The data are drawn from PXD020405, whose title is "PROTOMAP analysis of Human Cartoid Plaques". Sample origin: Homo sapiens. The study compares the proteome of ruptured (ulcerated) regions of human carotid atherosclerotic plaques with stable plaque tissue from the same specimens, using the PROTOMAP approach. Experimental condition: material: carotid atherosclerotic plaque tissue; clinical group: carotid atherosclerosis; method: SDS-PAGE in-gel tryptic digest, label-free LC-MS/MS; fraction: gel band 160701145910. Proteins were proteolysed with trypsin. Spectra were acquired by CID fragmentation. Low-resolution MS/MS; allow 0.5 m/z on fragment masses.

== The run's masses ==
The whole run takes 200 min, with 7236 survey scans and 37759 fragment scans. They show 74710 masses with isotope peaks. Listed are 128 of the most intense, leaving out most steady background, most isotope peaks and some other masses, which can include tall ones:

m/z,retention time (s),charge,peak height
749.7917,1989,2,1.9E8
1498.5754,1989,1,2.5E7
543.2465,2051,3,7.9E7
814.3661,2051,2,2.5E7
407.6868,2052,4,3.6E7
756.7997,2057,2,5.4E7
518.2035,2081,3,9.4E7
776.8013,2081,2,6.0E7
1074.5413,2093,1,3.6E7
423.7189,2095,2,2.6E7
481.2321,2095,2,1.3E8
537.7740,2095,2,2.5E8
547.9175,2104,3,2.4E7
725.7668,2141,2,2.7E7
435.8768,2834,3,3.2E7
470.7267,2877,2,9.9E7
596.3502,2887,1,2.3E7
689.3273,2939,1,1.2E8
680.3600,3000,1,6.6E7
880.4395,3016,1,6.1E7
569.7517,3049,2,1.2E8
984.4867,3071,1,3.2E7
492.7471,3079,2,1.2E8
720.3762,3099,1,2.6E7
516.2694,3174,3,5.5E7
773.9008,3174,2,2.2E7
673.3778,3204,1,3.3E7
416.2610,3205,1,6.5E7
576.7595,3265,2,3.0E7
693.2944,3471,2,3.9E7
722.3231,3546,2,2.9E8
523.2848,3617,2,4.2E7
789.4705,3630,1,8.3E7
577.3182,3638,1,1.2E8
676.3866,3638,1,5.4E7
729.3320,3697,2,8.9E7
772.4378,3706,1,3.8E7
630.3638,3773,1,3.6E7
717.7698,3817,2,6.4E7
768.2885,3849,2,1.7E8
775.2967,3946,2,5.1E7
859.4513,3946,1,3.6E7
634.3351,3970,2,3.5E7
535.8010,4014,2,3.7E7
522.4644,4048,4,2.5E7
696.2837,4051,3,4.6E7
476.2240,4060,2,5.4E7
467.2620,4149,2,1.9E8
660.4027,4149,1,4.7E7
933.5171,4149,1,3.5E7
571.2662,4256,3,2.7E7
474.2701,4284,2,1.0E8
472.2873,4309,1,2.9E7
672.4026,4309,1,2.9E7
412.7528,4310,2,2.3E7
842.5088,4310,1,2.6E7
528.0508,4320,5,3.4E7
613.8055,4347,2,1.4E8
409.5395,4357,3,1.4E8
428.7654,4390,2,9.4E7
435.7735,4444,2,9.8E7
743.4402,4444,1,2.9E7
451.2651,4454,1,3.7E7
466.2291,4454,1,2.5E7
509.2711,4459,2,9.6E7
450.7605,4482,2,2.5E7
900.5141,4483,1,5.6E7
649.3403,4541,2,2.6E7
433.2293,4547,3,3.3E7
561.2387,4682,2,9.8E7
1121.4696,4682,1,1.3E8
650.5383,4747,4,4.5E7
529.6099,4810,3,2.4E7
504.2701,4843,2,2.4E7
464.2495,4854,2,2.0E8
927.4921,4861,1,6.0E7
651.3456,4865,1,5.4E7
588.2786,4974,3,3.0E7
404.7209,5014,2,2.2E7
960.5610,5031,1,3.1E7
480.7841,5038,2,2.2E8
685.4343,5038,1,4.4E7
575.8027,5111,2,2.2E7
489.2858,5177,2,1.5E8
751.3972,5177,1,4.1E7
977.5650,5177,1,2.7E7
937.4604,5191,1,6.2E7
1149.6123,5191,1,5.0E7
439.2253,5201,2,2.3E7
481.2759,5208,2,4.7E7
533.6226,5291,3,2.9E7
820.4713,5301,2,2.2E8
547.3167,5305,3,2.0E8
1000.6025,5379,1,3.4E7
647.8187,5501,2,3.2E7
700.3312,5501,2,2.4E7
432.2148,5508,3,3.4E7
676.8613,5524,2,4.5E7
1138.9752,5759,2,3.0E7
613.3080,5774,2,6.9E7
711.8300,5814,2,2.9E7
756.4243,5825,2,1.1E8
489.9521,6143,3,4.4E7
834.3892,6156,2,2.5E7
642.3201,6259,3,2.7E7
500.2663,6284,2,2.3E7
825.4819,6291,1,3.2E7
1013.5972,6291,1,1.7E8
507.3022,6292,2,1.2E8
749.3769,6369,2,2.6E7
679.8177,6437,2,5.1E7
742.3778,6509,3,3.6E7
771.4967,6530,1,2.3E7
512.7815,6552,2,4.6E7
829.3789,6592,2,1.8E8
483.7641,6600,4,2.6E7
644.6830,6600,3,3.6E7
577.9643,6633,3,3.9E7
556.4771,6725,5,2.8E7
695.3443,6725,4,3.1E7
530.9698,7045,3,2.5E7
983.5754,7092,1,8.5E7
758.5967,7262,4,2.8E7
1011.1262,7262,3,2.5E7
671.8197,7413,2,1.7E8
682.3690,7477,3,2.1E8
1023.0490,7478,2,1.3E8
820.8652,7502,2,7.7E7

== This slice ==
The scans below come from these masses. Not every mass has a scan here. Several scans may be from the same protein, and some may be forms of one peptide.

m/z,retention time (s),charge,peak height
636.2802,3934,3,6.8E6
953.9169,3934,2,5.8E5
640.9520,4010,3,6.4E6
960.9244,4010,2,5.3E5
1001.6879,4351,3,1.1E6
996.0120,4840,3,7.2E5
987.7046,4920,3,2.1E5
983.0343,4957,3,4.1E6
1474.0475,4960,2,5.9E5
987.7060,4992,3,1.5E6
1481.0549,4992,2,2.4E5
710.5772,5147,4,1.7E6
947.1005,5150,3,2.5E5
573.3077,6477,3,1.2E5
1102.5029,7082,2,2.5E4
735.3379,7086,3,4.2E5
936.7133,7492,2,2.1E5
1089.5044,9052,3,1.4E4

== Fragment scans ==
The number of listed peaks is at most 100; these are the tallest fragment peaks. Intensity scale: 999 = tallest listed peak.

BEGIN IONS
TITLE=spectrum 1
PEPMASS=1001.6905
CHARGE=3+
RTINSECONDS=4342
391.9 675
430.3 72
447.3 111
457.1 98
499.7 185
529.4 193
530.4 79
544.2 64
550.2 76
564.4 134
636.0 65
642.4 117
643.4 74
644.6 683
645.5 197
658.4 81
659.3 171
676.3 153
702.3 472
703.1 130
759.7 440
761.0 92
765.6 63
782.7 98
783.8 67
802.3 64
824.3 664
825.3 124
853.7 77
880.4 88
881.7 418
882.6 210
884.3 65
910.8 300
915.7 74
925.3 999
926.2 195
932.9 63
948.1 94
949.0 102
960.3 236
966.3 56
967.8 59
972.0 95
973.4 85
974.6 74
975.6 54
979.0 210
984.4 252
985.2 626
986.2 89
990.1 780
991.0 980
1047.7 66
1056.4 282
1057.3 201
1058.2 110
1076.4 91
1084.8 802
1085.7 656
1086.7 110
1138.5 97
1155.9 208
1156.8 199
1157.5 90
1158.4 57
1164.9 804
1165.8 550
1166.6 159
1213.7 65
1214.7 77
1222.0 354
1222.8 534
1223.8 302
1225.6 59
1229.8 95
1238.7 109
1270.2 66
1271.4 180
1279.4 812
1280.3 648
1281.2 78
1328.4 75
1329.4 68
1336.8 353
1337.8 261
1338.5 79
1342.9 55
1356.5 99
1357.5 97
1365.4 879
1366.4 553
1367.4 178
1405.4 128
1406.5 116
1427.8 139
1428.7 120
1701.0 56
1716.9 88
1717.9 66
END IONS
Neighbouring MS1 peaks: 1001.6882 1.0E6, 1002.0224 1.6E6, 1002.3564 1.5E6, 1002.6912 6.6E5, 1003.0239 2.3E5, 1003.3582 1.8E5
Proposed peptide: C[Carbamidomethyl]NGDNDC[Carbamidomethyl]GDFSDEDDC[Carbamidomethyl]ESEPRPPC[Carbamidomethyl]R, 99%
Source protein: Complement component C9 (C9, P02748)
Peaks accounted for:
y4	529.4
y6^2+	391.9
y8^2+	499.7
y9^2+	564.4
y10^2+	644.6
y12^2+	759.7
y14^2+	881.7
y15^2+	925.3
y17^2+	1056.4
y18^2+	1084.8
y19^2+	1164.9
y20^2+	1222.0
y21^2+	1279.4
y22^2+	1336.8
y23^2+	1365.4
b6	676.3
b4 or b8^2+	447.3
y4 13C	530.4

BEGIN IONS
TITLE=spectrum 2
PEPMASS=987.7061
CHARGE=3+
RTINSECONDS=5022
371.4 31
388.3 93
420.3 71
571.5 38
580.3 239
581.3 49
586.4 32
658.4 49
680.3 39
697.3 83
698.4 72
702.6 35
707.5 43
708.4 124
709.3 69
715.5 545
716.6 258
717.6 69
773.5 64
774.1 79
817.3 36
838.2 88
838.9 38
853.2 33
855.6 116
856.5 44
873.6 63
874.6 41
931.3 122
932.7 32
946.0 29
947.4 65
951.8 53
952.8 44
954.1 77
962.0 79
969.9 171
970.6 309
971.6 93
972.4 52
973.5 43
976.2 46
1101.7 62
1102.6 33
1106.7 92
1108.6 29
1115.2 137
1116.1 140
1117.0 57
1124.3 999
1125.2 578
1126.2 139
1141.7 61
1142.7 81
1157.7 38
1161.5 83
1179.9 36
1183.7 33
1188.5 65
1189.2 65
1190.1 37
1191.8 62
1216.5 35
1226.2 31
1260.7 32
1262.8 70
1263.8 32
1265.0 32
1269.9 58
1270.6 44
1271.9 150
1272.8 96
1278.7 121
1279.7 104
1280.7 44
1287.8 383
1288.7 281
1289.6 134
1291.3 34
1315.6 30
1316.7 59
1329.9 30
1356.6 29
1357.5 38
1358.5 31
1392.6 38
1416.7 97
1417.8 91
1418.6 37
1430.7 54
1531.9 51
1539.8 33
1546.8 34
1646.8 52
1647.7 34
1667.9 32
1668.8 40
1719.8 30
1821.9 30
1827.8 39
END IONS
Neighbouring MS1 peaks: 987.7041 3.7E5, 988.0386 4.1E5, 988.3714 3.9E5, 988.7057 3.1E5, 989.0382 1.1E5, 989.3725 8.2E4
Proposed peptide: QC[Carbamidomethyl]VPTEPC[Carbamidomethyl]EDAEDDC[Propionamide]GNDFQC[Carbamidomethyl]STGR, 90%
Source protein: Complement component C9 (C9, P02748)
Peaks accounted for:
y4	420.3
y5	580.3
y6	708.4
y7	855.6
y8	970.6
y10	1141.7
y11^2+	658.4
y12	1430.7
y13^2+	773.5
y14^2+	838.2
y15^2+	873.6
y16^2+	931.3
y19^2+	1124.3
y22^2+	1287.8
b3	388.3
b5	586.4
b6	715.5
b9	1101.7
b12	1416.7
b14	1646.8
b20^2+	1191.8
b21^2+	1271.9
y19-H2O^2+	1115.2
y22-H2O^2+	1278.7
b11-NH3	1270.6
y5 13C	581.3
y6 13C	709.3
b6 13C	716.6
y7 13C	856.5
y8 13C	971.6
b9 13C	1102.6
b12 13C	1417.8
b14 13C	1647.7

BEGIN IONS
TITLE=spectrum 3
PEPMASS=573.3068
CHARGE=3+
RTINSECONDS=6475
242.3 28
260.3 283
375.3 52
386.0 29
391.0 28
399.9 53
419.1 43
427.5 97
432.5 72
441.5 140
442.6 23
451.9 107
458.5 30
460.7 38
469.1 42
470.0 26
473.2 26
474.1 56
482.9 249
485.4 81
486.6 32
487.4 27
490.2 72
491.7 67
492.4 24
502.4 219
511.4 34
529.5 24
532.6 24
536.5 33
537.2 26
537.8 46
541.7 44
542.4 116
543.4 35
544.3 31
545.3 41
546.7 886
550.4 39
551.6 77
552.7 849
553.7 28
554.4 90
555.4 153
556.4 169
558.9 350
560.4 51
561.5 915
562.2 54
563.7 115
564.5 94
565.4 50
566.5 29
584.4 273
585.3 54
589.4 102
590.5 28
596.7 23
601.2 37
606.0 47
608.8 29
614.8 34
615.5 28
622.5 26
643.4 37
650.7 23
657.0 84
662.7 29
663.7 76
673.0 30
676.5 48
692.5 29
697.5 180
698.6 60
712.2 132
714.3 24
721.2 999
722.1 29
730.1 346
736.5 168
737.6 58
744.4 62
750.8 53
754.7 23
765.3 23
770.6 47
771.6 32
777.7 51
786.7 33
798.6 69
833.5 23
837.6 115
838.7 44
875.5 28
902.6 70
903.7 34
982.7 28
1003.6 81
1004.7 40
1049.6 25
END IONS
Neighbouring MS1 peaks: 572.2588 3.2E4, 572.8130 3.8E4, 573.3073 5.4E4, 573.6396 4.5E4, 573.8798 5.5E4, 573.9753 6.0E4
Proposed peptide: NRDVVLTT[Dehydrated]TFVDDIK, 85%
Source protein: Complement component C9 (C9, P02748)
Peaks accounted for:
y2	260.3
y3	375.3
y5	589.4
y6	736.5
y7	837.6
b4	485.4
b5	584.4
b6	697.5
b7	798.6
b8^2+	441.5
b9	982.7
b13^2+	730.1
y2-H2O	242.3
y8-H2O^2+	451.9
y9-H2O	1003.6
y9-H2O^2+	502.4
y10-H2O^2+	558.9
b9-H2O^2+	482.9
b13-H2O^2+	721.2
a5 or b10-H2O^2+	556.4
b5 13C	585.3
y5 13C	590.5
b6 13C	698.6
y6 13C	737.6
y7 13C	838.7
y9-H2O 13C	1004.7

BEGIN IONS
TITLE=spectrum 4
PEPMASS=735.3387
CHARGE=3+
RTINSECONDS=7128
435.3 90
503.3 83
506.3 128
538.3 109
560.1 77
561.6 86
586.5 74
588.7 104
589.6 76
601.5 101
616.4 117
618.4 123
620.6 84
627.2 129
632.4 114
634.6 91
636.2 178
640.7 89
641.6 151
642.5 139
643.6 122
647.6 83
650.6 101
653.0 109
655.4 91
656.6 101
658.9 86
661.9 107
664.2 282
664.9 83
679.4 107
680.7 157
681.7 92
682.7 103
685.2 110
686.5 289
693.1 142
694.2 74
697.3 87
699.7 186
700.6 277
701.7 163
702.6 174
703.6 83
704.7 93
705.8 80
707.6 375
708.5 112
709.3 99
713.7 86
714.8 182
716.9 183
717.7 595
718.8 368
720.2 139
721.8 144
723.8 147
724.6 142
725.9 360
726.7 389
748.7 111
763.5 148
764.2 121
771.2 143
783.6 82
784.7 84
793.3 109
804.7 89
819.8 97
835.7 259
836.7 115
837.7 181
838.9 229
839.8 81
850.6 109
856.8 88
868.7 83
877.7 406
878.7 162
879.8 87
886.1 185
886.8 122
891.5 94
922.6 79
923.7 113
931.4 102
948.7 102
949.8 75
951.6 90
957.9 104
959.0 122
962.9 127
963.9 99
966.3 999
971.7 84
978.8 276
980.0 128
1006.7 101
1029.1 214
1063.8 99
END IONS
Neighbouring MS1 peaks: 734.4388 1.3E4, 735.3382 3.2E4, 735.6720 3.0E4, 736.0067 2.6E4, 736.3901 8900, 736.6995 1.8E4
Proposed peptide: C[Carbamidomethyl]LC[Carbamidomethyl]AC[Propionamide]PFKFEGIAC[Carbamidomethyl]EISK, 90%
Source protein: Complement component C9 (C9, P02748)
Peaks accounted for:
y6	707.6
y8	877.7
y9	1006.7
y11^2+	641.6
y13^2+	763.5
y14^2+	850.6
y15^2+	886.1
y16^2+	966.3
b5	679.4
b11^2+	693.1
y6 13C	708.5
y8 13C	878.7

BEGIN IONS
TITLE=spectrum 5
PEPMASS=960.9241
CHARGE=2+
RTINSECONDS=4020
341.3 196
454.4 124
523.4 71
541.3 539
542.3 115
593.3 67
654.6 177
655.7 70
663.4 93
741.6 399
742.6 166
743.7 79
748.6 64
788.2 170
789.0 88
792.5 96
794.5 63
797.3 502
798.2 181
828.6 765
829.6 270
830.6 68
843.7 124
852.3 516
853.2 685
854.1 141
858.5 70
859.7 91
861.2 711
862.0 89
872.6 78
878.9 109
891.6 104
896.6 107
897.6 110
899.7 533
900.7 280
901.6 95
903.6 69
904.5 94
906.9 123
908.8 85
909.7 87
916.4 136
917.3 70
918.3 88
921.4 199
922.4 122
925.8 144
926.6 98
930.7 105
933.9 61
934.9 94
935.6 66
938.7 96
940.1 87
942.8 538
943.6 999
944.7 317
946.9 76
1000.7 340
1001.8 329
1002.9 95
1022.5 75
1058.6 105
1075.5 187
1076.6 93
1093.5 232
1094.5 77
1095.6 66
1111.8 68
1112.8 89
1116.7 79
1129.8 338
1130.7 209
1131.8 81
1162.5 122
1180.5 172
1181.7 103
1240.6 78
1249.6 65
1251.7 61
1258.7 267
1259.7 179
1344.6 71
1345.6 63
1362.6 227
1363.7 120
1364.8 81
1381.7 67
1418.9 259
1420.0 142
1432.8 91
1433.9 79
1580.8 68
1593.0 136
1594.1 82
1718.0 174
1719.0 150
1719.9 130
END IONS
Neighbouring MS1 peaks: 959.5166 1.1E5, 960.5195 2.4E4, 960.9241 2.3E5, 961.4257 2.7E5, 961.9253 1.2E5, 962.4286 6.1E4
Proposed peptide: AEQC[Propionamide]C[Carbamidomethyl]EETASSISLHGK, 90%
Source protein: Complement component C9 (C9, P02748)
Peaks accounted for:
y3	341.3
y4	454.4
y5	541.3
y6	654.6
y7	741.6
y8	828.6
y9	899.7
y10	1000.7
y11	1129.8
y12	1258.7
y13	1418.9
y14	1593.0
y14^2+	797.3
y15^2+	861.2
y16^2+	925.8
b5	663.4
b6	792.5
b7	921.4
b8	1022.5
b9	1093.5
b10	1180.5
b14	1580.8
b15	1718.0
b15^2+	859.7
y5-H2O	523.4
y11-H2O	1111.8
b9-H2O	1075.5
b10-H2O	1162.5
b11-H2O	1249.6
b12-H2O	1362.6
y5 13C	542.3
y6 13C	655.7
y7 13C	742.6
y8 13C	829.6
y9 13C	900.7
b7 13C	922.4
b9-H2O 13C	1076.6
b9 13C	1094.5
y11 13C	1130.7
y12 13C	1259.7
y13 13C	1420.0
y14 13C	1594.1
b15 13C	1719.0

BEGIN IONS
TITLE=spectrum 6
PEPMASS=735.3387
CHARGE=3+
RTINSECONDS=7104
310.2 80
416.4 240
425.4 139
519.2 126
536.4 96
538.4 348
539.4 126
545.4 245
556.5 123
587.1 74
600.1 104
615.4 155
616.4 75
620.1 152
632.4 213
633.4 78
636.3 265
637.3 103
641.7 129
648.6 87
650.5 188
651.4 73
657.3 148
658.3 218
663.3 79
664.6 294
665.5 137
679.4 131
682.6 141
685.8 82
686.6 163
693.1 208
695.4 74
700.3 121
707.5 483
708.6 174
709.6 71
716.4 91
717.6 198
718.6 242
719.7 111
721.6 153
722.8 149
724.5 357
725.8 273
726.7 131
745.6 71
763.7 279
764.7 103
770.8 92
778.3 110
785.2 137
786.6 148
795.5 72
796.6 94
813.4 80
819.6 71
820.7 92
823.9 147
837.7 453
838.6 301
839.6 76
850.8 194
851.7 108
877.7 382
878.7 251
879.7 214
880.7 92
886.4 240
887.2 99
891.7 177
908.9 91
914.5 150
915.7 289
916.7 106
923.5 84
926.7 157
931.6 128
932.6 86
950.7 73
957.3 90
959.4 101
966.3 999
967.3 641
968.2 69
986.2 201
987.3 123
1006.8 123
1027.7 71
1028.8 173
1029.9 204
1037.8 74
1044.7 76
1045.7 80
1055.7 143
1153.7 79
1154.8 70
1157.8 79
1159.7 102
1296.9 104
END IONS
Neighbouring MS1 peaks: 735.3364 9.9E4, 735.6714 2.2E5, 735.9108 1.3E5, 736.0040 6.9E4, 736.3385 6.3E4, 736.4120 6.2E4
The same precursor as scan 4 and at about the same time. Recurring here: that scan's y6, y8, y9, y11^2+, y13^2+, y14^2+, y15^2+ and y16^2+.
Proposed peptide: C[Carbamidomethyl]LC[Carbamidomethyl]AC[Propionamide]PFKFEGIAC[Carbamidomethyl]EISK, 90%
Source protein: Complement component C9 (C9, P02748)
Peaks accounted for:
y5	636.3
y6	707.5
y7	820.7
y8	877.7
y9	1006.8
y10	1153.7
y11^2+	641.7
y13^2+	763.7
y14^2+	850.8
y15^2+	886.4
y16^2+	966.3
b5	679.4
b7	923.5
b9^2+	600.1
b10^2+	664.6
b11^2+	693.1
b13^2+	785.2
b16^2+	986.2
b17^2+	1029.9
b3-H2O	416.4
y5 13C	637.3
y6 13C	708.6
y8 13C	878.7
y10 13C	1154.8

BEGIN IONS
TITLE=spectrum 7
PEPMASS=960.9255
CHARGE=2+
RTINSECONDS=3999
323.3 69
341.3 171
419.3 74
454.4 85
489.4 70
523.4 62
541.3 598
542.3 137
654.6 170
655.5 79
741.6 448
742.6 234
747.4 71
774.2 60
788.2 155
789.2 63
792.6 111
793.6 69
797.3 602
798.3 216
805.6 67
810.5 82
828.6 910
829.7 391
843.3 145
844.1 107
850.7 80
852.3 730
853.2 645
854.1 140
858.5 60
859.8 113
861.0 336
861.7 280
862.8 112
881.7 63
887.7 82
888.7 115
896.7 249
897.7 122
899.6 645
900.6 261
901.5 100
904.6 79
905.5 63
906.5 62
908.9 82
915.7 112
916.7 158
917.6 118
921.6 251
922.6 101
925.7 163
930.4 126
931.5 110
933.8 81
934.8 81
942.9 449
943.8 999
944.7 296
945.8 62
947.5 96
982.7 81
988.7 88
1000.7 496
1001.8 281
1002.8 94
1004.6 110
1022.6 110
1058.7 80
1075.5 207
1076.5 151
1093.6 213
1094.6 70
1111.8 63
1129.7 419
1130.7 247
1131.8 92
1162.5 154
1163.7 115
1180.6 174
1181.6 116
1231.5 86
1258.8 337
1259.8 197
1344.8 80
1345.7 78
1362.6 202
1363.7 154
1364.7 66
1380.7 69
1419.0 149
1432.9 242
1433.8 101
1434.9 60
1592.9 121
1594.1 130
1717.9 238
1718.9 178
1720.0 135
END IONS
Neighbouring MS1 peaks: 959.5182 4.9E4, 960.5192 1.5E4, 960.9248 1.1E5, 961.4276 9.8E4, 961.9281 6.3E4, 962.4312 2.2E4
The same precursor as scan 5 and at about the same time. A modification may sit on another residue here, which would move the fragments between the two sites. The peaks in common include that scan's y9, y10, y11, y12, y14, y14^2+, y15^2+ and y16^2+.
Proposed peptide: AEQC[Carbamidomethyl]C[Propionamide]EETASSISLHGK, 90%
Source protein: Complement component C9 (C9, P02748)
Peaks accounted for:
y3	341.3
y4	454.4
y5	541.3
y6	654.6
y7	741.6
y8	828.6
y9	899.6
y10	1000.7
y11	1129.7
y12	1258.8
y13	1432.9
y14	1592.9
y14^2+	797.3
y15^2+	861.0
y16^2+	925.7
b4	489.4
b6	792.6
b7	921.6
b8	1022.6
b9	1093.6
b10	1180.6
b12	1380.7
b15	1717.9
y3-H2O	323.3
y5-H2O	523.4
y9-H2O	881.7
y10-H2O	982.7
y11-H2O	1111.8
b7-NH3	904.6
b8-H2O	1004.6
b9-H2O	1075.5
b10-H2O	1162.5
b12-H2O	1362.6
y5 13C	542.3
y6 13C	655.5
y7 13C	742.6
b6 13C	793.6
y8 13C	829.7
y9 13C	900.6
b7 13C	922.6
y10 13C	1001.8
b9 13C	1094.6
y11 13C	1130.7
b10-H2O 13C	1163.7
b10 13C	1181.6
y12 13C	1259.8
y13 13C	1433.8
b15 13C	1718.9

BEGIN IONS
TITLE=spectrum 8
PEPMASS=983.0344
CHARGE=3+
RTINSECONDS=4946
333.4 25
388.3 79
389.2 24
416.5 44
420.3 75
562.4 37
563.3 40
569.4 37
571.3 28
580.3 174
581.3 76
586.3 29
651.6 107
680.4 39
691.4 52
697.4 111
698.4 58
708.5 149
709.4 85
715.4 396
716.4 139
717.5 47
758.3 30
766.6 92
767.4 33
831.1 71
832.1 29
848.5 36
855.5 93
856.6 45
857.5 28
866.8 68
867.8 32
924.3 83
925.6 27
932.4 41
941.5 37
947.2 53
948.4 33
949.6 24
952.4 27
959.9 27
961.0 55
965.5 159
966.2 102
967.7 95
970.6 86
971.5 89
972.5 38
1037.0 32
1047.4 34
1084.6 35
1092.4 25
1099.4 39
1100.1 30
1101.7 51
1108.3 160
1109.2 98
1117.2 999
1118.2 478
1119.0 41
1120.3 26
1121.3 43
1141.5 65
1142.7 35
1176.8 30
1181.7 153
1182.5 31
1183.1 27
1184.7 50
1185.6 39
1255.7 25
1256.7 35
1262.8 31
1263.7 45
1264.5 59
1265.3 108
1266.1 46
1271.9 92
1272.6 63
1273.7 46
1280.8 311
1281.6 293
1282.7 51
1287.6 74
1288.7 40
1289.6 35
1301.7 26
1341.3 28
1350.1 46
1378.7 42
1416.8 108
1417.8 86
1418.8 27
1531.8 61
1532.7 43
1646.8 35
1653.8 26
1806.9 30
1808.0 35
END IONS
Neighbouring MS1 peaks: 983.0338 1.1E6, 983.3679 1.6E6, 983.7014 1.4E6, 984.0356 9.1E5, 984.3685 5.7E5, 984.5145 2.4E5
Relative to scan 2, the neutral mass is about 14.02 Da lighter. The peaks in common include that scan's b9, b14, y4, y5, y6, y7, y8 and y10. Shifted by that mass, divided by the ion's charge: that scan's b20^2+ to 1184.7, y11^2+ to 651.6, y14^2+ to 831.1, y16^2+ to 924.3, y19^2+ to 1117.2.
Proposed peptide: QC[Carbamidomethyl]VPTEPC[Carbamidomethyl]EDAEDDC[Carbamidomethyl]GNDFQC[Carbamidomethyl]STGR, 99%
Source protein: Complement component C9 (C9, P02748)
Peaks accounted for:
y3	333.4
y4	420.3
y5	580.3
y6	708.5
y7	855.5
y8	970.6
y10	1141.5
y11	1301.7
y11^2+	651.6
y14^2+	831.1
y16^2+	924.3
y19^2+	1117.2
y20^2+	1181.7
y22^2+	1280.8
b3	388.3
b6	715.4
b9	1101.7
b11	1287.6
b14	1646.8
b15	1806.9
b20^2+	1184.7
y6-NH3	691.4
y19-H2O^2+	1108.3
y22-H2O^2+	1271.9
b5-NH3	569.4
b6-H2O	697.4
y13^2+ or b13^2+	766.6
y12 or b12	1416.8
b3 13C	389.2
y5 13C	581.3
y6 13C	709.4
b6 13C	716.4
y7 13C	856.6
y10 13C	1142.7
b11 13C	1288.7
b15 13C	1808.0

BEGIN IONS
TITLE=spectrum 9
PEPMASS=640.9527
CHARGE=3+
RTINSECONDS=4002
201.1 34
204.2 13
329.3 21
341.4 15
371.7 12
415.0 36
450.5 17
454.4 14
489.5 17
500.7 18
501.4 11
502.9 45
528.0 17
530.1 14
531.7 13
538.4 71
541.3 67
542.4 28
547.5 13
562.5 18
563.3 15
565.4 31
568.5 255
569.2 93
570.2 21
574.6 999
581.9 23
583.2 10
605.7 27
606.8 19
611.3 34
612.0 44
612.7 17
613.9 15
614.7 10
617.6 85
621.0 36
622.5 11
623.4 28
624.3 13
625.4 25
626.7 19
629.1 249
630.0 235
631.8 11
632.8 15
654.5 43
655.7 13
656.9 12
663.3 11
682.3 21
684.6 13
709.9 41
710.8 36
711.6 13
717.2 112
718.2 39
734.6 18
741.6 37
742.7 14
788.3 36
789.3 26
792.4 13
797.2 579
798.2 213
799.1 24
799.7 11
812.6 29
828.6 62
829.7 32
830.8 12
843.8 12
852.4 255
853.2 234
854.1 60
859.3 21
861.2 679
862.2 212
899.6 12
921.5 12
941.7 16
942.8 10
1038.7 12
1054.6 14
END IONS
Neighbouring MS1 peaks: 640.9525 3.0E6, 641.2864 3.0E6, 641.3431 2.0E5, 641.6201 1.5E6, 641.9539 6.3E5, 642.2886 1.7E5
Same neutral mass as scan 7, at another charge and at about the same time. A modification may sit on another residue here, which would move the fragments between the two sites. Recurring here: that scan's y5, y6, y7, y8, y14^2+ and y15^2+.
Proposed peptide: AEQC[Propionamide]C[Carbamidomethyl]EETASSISLHGK, 90%
Source protein: Complement component C9 (C9, P02748)
Peaks accounted for:
y5	541.3
y6	654.5
y7	741.6
y8	828.6
y8^2+	415.0
y11^2+	565.4
y13^2+	709.9
y14^2+	797.2
y15^2+	861.2
y15^3+	574.6
y16^3+	617.6
b2	201.1
b3	329.3
y15-H2O^3+	568.5
b8-H2O^2+	502.9
b9-H2O^2+	538.4
b10-H2O^2+	581.9
b11-H2O^2+	625.4
y15-H2O^2+ or y15-NH3^2+	852.4
y5 13C	542.4
y6 13C	655.7
y7 13C	742.7
y8 13C	829.7

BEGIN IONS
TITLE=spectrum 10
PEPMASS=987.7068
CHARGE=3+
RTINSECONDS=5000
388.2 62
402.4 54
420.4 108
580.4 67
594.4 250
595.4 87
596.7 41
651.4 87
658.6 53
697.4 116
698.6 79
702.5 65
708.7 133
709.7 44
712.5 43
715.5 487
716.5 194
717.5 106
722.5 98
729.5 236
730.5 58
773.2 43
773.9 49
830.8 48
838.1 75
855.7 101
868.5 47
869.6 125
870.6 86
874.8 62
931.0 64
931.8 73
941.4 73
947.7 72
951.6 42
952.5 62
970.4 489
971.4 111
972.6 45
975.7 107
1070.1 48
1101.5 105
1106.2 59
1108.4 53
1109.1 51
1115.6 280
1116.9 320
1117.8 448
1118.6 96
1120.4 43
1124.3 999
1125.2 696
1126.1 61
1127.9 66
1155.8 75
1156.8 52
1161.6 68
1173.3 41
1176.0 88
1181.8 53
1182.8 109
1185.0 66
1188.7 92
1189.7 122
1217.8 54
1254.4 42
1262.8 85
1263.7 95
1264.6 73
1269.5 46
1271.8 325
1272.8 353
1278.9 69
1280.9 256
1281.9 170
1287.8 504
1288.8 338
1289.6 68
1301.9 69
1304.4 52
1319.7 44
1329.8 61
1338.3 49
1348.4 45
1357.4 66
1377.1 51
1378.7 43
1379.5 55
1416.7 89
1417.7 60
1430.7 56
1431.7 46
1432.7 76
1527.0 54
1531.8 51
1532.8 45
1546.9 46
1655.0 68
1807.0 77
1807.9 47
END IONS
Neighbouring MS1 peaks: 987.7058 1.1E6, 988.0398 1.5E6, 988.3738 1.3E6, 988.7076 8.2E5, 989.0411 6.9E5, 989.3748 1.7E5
Proposed peptide: no confident match

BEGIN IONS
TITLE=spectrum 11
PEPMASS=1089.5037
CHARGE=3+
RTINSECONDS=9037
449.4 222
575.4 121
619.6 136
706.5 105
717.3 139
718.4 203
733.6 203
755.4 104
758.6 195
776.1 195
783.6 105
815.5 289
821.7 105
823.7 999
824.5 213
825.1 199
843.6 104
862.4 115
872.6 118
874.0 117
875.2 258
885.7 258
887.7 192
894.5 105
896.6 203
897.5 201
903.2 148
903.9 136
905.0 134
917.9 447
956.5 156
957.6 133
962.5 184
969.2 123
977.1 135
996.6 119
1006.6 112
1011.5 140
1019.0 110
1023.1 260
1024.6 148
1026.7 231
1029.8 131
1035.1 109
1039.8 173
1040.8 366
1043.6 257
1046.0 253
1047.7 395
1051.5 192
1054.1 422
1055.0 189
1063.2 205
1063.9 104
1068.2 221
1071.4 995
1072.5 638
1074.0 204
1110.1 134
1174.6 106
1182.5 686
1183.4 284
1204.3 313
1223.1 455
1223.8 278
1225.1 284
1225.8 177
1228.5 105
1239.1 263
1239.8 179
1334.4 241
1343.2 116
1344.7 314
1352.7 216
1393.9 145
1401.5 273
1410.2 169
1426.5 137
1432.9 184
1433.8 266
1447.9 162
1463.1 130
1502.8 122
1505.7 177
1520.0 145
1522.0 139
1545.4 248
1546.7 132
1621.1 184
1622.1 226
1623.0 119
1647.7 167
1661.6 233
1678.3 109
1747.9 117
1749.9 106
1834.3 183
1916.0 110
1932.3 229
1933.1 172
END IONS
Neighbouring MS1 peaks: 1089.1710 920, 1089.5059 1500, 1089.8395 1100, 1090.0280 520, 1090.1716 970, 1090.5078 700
Proposed peptide: TAGYGINILGM[Oxidation]DPLSTPFDN[Deamidated]EFYNGLC[Carbamidomethyl]NR, 55%; TAGYGINILGM[Oxidation]DPLSTPFDNEFYN[Deamidated]GLC[Carbamidomethyl]NR, 10%
Source protein: Complement component C9 (C9, P02748), if the peptide is right
Peaks accounted for (first sequence):
y8	1043.6
y13^2+	823.7
y14	1747.9
y15^2+	917.9
y17^2+	1023.1
y20^2+	1182.5
y21^2+	1239.1
y23^2+	1352.7
b14	1432.9
b20^2+	1047.7
b28^2+	1546.7

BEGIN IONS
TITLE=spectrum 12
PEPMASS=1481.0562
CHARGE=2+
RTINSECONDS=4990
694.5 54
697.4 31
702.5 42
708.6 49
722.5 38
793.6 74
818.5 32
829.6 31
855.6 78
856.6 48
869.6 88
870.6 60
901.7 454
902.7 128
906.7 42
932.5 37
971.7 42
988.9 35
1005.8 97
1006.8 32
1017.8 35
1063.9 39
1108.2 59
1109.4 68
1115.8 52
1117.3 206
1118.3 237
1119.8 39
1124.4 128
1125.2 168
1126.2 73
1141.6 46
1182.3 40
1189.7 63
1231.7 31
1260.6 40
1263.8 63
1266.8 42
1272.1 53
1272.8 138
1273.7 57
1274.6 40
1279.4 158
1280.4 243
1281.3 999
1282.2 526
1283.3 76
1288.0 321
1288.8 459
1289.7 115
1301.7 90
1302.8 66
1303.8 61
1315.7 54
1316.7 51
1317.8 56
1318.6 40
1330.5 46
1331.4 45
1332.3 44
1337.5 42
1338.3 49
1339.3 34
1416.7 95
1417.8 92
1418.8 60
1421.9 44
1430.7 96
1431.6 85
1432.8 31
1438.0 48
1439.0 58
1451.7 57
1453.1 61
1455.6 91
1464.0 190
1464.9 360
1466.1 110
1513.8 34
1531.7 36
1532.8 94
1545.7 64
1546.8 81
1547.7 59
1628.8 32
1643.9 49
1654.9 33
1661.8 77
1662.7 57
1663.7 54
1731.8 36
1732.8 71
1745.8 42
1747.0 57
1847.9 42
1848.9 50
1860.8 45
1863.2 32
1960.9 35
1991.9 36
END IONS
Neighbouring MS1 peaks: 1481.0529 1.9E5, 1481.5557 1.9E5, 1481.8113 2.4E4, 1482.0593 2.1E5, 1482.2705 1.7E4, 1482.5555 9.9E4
Proposed peptide: QC[Carbamidomethyl]VPTEPC[Propionamide]EDAEDDC[Carbamidomethyl]GNDFQC[Carbamidomethyl]STGR, 35%
Source protein: Complement component C9 (C9, P02748), if the peptide is right
Peaks accounted for:
y6	708.6
y7	855.6
y10	1141.6
y12	1416.7
y13	1531.7
y15	1731.8
b9	1115.8
b12	1430.7
b13	1545.7
b17	1991.9
y13-H2O	1513.8
b6-H2O	697.4
b16-NH3	1860.8
y11 or b11	1301.7
y7 13C	856.6
y12 13C	1417.8
b12 13C	1431.6

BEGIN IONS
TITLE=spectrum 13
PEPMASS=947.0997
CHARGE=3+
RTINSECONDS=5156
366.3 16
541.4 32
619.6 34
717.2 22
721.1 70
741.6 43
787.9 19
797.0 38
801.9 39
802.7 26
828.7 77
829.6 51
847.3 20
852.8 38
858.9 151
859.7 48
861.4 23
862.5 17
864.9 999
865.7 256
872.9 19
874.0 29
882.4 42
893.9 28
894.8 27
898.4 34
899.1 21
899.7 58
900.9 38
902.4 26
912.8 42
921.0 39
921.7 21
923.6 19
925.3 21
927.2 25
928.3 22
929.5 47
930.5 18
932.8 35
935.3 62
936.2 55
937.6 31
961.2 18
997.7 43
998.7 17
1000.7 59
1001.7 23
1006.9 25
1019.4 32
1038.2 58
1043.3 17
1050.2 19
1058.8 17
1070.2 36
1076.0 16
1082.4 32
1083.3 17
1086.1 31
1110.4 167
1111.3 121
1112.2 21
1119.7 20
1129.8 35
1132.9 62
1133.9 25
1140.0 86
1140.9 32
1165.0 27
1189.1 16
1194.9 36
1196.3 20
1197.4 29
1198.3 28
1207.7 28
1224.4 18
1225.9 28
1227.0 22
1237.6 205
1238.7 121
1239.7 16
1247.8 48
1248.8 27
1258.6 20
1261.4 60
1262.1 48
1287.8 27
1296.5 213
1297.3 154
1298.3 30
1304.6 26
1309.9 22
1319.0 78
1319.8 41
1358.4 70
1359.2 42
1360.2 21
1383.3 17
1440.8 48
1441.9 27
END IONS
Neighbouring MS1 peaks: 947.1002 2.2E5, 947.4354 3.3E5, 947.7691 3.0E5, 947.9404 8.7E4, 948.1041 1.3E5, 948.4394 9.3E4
Relative to scan 7, this peptide measures about 918.44 Da heavier. Recurring here: scan 7's y5, y7, y8, y9, y10, y11 and y14^2+.
Proposed peptide: FTPTETNKAEQC[Carbamidomethyl]C[Propionamide]EETASSISLHGK, 90%
Source protein: Complement component C9 (C9, P02748)
Peaks accounted for:
y5	541.4
y7	741.6
y8	828.7
y9	899.7
y10	1000.7
y11	1129.8
y13^2+	717.2
y14^2+	797.0
y21^2+	1197.4
y23^2+	1296.5
y8 13C	829.6
y9 13C	900.9
y10 13C	1001.7

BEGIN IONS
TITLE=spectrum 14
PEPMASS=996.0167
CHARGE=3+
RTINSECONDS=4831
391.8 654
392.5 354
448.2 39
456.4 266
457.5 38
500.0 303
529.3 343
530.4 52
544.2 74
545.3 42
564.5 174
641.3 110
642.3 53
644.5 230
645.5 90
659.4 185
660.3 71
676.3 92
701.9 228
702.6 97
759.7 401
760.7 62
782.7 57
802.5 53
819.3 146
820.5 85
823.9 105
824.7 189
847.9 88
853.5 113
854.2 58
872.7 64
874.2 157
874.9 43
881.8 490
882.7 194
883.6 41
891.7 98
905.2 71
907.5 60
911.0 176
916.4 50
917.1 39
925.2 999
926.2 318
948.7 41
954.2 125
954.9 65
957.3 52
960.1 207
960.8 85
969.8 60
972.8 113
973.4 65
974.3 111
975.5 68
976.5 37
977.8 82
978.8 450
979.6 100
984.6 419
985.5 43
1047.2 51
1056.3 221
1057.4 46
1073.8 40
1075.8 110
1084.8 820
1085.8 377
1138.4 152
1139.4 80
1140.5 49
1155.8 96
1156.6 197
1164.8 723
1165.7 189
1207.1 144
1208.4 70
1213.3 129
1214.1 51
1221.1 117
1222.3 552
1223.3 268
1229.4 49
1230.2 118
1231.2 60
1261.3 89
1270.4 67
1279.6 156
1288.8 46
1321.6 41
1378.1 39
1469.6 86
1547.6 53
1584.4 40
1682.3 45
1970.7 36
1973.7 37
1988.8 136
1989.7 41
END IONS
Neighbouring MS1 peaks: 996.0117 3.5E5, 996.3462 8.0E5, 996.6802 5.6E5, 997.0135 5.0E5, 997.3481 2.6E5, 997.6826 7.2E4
Relative to scan 1, the neutral mass is about 17.02 Da lighter. Shared peaks include that scan's y10^2+, y12^2+, y14^2+, y15^2+, y17^2+, y18^2+, y19^2+ and y20^2+. Shifted by that mass: that scan's b6 to 659.4.
Proposed peptide: C[Carbamidomethyl]NGDN[Ammonia-loss]DC[Carbamidomethyl]GDFSDEDDC[Carbamidomethyl]ESEPRPPC[Carbamidomethyl]R, 60%; C[Carbamidomethyl]N[Ammonia-loss]GDNDC[Carbamidomethyl]GDFSDEDDC[Carbamidomethyl]ESEPRPPC[Carbamidomethyl]R, 15%
Source protein: Complement component C9 (C9, P02748), if the peptide is right
Peaks accounted for (first sequence):
y4	529.3
y6^2+	391.8
y7^2+	456.4
y8^2+	500.0
y9^2+	564.5
y10^2+	644.5
y11^2+	701.9
y12^2+	759.7
y13^2+	823.9
y14^2+	881.8
y15^2+	925.2
y17^2+	1056.3
y18^2+	1084.8
y19^2+	1164.8
y20^2+	1222.3
b5	544.2
b6	659.4
b7	819.3
b10	1138.4
b13	1469.6
b14	1584.4
b17	1988.8
b21^2+	1229.4
b6-H2O	641.3
b9-NH3	974.3
y4 13C	530.4
b6-H2O 13C	642.3
b6 13C	660.3
b9-NH3 13C	975.5
b10 13C	1139.4
b17 13C	1989.7

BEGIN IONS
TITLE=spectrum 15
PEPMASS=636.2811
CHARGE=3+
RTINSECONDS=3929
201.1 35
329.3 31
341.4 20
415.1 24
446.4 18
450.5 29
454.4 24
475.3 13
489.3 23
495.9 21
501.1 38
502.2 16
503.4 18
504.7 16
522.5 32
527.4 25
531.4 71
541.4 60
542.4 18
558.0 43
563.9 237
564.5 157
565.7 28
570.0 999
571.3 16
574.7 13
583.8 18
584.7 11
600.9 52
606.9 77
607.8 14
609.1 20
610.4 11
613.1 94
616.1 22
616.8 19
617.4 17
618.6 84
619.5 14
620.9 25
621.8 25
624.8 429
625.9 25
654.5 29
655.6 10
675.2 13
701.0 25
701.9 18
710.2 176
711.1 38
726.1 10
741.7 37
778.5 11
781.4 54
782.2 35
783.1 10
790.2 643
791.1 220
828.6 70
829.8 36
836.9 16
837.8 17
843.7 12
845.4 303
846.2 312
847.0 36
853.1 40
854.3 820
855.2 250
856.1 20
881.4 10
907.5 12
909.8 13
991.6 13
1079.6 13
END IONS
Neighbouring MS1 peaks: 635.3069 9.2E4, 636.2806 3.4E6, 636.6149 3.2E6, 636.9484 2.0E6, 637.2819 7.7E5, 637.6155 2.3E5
Relative to scan 5, this peptide measures about 14.01 Da lighter. The peaks in common include that scan's y3, y4, y5, y6, y7 and y8. Shifted by that mass, divided by the ion's charge: scan 5's y14^2+ to 790.2, y15^2+ to 854.3.
Proposed peptide: AEQC[Carbamidomethyl]C[Carbamidomethyl]EETASSISLHGK, 99%
Source protein: Complement component C9 (C9, P02748)
Peaks accounted for:
y3	341.4
y4	454.4
y5	541.4
y6	654.5
y7	741.7
y8	828.6
y8^2+	415.1
y9^2+	450.5
y10^2+	501.1
y13^2+	710.2
y14^2+	790.2
y15^2+	854.3
y15^3+	570.0
y16^3+	613.1
b2	201.1
b3	329.3
b4	489.3
y15-H2O^3+	563.9
b8-H2O^2+	495.9
b9-H2O^2+	531.4
b11-H2O^2+	618.6
y5 13C	542.4
y6 13C	655.6
y8 13C	829.8

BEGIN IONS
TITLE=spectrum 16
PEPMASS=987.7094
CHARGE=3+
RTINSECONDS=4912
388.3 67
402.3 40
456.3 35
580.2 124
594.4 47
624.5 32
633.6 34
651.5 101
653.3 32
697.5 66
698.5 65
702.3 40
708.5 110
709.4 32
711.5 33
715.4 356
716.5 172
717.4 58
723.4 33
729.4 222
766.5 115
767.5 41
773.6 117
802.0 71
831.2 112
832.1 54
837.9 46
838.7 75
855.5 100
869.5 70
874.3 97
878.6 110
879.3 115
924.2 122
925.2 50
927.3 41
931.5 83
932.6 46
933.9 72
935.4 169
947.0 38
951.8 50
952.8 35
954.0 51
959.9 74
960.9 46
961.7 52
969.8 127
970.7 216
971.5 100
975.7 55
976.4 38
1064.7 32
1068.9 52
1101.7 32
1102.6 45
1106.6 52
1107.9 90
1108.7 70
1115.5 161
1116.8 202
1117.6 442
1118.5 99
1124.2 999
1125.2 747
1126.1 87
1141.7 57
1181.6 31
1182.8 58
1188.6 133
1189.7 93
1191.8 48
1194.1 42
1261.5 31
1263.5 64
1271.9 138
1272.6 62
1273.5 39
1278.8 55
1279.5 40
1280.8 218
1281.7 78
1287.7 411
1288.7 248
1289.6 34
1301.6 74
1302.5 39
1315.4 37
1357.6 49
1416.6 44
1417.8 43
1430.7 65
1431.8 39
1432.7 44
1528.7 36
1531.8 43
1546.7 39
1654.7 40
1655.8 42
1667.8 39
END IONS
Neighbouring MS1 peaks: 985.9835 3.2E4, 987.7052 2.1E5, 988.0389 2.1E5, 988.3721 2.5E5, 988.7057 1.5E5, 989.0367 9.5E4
Proposed peptide: QC[Carbamidomethyl]VPTE[Methyl]PC[Carbamidomethyl]EDAEDDC[Carbamidomethyl]GNDFQC[Carbamidomethyl]STGR, 40%; QC[Carbamidomethyl]VPTEPC[Carbamidomethyl]E[Methyl]DAEDDC[Carbamidomethyl]GNDFQC[Carbamidomethyl]STGR, 25%; QC[Carbamidomethyl]VPTEPC[Carbamidomethyl]EDAE[Methyl]DDC[Carbamidomethyl]GNDFQC[Carbamidomethyl]STGR, 10%; QC[Carbamidomethyl]VPTEPC[Carbamidomethyl]ED[Methyl]AEDDC[Carbamidomethyl]GNDFQC[Carbamidomethyl]STGR, 5%
Source protein: Complement component C9 (C9, P02748), if the peptide is right
Peaks accounted for (first sequence):
y5	580.2
y6	708.5
y7	855.5
y8	970.7
y10	1141.7
y12	1416.6
y13	1531.8
y13^2+	766.5
y16^2+	924.2
y19^2+	1116.8
y20^2+	1188.6
y22^2+	1287.7
b3	388.3
b6	729.4
b9	1115.5
b12	1430.7
b12^2+	715.4
b13^2+	773.6
b21^2+	1271.9
y4-H2O	402.3
y19-H2O^2+	1107.9
b6-H2O	711.5
y11^2+ or b11^2+	651.5
y14^2+ or b14^2+	831.2
y6 13C	709.4
y8 13C	971.5
y12 13C	1417.8
b12 13C	1431.8

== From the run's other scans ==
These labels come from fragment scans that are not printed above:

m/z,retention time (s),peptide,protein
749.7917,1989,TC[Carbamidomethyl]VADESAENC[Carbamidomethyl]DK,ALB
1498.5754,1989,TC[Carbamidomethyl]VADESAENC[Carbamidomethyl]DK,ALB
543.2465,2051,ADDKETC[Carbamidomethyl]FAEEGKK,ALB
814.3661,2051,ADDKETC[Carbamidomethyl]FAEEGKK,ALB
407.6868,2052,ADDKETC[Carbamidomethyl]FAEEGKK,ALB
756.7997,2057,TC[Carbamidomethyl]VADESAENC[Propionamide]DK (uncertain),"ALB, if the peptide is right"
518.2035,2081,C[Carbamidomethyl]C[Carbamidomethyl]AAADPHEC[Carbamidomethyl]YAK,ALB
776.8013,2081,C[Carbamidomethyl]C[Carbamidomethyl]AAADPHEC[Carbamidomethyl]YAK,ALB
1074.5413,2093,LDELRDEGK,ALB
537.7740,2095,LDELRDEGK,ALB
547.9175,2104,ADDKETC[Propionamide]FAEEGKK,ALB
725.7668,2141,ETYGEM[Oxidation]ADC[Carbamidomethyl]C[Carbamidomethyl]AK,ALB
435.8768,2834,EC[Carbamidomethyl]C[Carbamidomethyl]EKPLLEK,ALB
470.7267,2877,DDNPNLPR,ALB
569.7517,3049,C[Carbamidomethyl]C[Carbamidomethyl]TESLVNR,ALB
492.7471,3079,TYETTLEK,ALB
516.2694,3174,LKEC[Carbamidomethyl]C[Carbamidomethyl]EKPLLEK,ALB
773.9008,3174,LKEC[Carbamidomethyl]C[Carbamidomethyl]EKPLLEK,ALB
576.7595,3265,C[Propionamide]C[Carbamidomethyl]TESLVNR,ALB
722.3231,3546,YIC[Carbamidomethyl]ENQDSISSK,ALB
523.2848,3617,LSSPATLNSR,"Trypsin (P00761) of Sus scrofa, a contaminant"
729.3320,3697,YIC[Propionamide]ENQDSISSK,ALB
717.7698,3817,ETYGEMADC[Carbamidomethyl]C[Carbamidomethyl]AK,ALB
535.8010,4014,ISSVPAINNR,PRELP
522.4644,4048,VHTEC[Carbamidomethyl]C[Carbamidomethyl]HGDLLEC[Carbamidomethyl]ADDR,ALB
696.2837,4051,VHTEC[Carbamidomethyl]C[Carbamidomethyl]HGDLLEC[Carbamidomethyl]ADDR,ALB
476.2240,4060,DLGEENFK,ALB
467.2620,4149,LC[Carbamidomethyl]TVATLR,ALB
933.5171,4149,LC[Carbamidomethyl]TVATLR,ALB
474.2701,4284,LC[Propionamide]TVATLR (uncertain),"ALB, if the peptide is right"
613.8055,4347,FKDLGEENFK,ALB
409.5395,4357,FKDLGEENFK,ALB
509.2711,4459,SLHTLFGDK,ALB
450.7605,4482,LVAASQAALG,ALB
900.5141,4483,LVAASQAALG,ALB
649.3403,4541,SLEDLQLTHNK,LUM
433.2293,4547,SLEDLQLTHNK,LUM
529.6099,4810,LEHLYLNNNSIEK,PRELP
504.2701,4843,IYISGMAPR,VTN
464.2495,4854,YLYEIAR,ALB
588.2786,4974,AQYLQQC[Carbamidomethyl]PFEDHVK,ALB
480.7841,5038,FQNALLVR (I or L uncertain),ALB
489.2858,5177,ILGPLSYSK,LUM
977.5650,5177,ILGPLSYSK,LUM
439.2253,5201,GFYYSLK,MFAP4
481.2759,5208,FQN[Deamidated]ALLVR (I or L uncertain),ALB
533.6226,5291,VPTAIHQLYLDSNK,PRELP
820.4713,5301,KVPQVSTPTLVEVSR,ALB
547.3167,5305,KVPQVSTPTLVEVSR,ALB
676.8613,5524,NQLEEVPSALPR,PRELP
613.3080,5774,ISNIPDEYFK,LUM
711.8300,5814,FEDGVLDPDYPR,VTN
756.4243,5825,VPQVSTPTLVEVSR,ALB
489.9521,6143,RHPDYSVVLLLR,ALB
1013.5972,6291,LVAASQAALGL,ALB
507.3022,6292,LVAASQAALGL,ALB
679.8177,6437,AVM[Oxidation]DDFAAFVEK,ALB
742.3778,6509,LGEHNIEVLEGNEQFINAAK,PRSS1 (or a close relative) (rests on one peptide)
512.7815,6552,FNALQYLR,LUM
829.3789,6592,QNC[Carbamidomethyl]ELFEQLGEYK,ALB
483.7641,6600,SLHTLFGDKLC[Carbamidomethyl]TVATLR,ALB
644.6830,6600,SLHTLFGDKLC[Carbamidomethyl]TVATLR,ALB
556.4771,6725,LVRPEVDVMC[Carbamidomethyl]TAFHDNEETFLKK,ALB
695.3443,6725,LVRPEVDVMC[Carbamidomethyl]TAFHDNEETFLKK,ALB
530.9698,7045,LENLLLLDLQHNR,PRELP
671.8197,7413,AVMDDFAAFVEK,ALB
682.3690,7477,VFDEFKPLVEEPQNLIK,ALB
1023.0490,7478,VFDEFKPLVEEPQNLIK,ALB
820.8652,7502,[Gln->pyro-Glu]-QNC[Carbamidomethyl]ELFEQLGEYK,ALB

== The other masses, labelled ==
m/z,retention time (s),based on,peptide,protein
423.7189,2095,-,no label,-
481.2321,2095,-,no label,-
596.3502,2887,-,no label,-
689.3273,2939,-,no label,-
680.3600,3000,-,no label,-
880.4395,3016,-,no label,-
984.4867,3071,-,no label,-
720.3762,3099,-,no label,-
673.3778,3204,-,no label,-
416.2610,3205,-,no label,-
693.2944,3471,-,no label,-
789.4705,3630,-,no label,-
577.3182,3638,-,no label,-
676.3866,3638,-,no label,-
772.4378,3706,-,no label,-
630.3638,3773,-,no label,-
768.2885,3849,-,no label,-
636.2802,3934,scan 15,AEQC[Carbamidomethyl]C[Carbamidomethyl]EETASSISLHGK,C9
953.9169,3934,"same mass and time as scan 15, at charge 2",AEQC[Carbamidomethyl]C[Carbamidomethyl]EETASSISLHGK,C9
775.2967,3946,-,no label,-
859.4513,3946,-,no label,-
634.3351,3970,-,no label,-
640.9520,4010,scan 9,AEQC[Propionamide]C[Carbamidomethyl]EETASSISLHGK,C9
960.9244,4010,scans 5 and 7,AEQC[Propionamide]C[Carbamidomethyl]EETASSISLHGK,C9
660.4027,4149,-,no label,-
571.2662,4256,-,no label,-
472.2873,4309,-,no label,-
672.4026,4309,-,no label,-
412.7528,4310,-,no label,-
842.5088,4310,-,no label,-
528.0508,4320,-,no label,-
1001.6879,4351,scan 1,C[Carbamidomethyl]NGDNDC[Carbamidomethyl]GDFSDEDDC[Carbamidomethyl]ESEPRPPC[Carbamidomethyl]R,C9
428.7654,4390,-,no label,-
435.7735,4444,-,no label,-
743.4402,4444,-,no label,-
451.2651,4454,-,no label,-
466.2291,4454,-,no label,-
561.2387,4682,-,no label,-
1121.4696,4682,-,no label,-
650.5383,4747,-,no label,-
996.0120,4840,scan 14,C[Carbamidomethyl]NGDN[Ammonia-loss]DC[Carbamidomethyl]GDFSDEDDC[Carbamidomethyl]ESEPRPPC[Carbamidomethyl]R (uncertain),"C9, if the peptide is right"
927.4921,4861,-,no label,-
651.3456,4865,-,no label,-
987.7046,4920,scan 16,QC[Carbamidomethyl]VPTE[Methyl]PC[Carbamidomethyl]EDAEDDC[Carbamidomethyl]GNDFQC[Carbamidomethyl]STGR (only a guess),"C9, if the peptide is right"
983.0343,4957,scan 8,QC[Carbamidomethyl]VPTEPC[Carbamidomethyl]EDAEDDC[Carbamidomethyl]GNDFQC[Carbamidomethyl]STGR,C9
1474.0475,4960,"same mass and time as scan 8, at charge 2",QC[Carbamidomethyl]VPTEPC[Carbamidomethyl]EDAEDDC[Carbamidomethyl]GNDFQC[Carbamidomethyl]STGR,C9
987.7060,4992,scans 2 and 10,QC[Carbamidomethyl]VPTEPC[Carbamidomethyl]EDAEDDC[Propionamide]GNDFQC[Carbamidomethyl]STGR,C9
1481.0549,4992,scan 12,QC[Carbamidomethyl]VPTEPC[Propionamide]EDAEDDC[Carbamidomethyl]GNDFQC[Carbamidomethyl]STGR (only a guess),"C9, if the peptide is right"
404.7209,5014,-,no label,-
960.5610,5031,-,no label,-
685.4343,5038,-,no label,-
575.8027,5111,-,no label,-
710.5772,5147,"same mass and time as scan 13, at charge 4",FTPTETNKAEQC[Carbamidomethyl]C[Propionamide]EETASSISLHGK,C9
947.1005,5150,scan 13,FTPTETNKAEQC[Carbamidomethyl]C[Propionamide]EETASSISLHGK,C9
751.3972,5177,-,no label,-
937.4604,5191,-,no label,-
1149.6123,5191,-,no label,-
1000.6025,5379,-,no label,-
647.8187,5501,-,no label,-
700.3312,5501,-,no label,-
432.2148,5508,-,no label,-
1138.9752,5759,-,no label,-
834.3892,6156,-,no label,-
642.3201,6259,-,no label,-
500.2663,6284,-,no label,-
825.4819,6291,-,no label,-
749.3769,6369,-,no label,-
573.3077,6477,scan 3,NRDVVLTT[Dehydrated]TFVDDIK,C9
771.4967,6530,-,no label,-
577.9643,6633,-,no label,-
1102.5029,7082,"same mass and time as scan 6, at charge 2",C[Carbamidomethyl]LC[Carbamidomethyl]AC[Propionamide]PFKFEGIAC[Carbamidomethyl]EISK,C9
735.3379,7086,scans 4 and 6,C[Carbamidomethyl]LC[Carbamidomethyl]AC[Propionamide]PFKFEGIAC[Carbamidomethyl]EISK,C9
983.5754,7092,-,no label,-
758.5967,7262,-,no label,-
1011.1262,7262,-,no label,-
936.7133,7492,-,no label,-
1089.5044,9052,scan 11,TAGYGINILGM[Oxidation]DPLSTPFDN[Deamidated]EFYNGLC[Carbamidomethyl]NR (uncertain),"C9, if the peptide is right"

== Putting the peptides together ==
- Scans 1, 2, 3, 4, 5, 6, 7, 8, 9, 13 and 15: 6 peptides of Complement component C9 (C9, P02748). These scans cover residues 87-111, 119-143, 243-267, 310-324 and 526-543 of its 559 residues. Scans 11, 12, 14 and 16 may belong here too.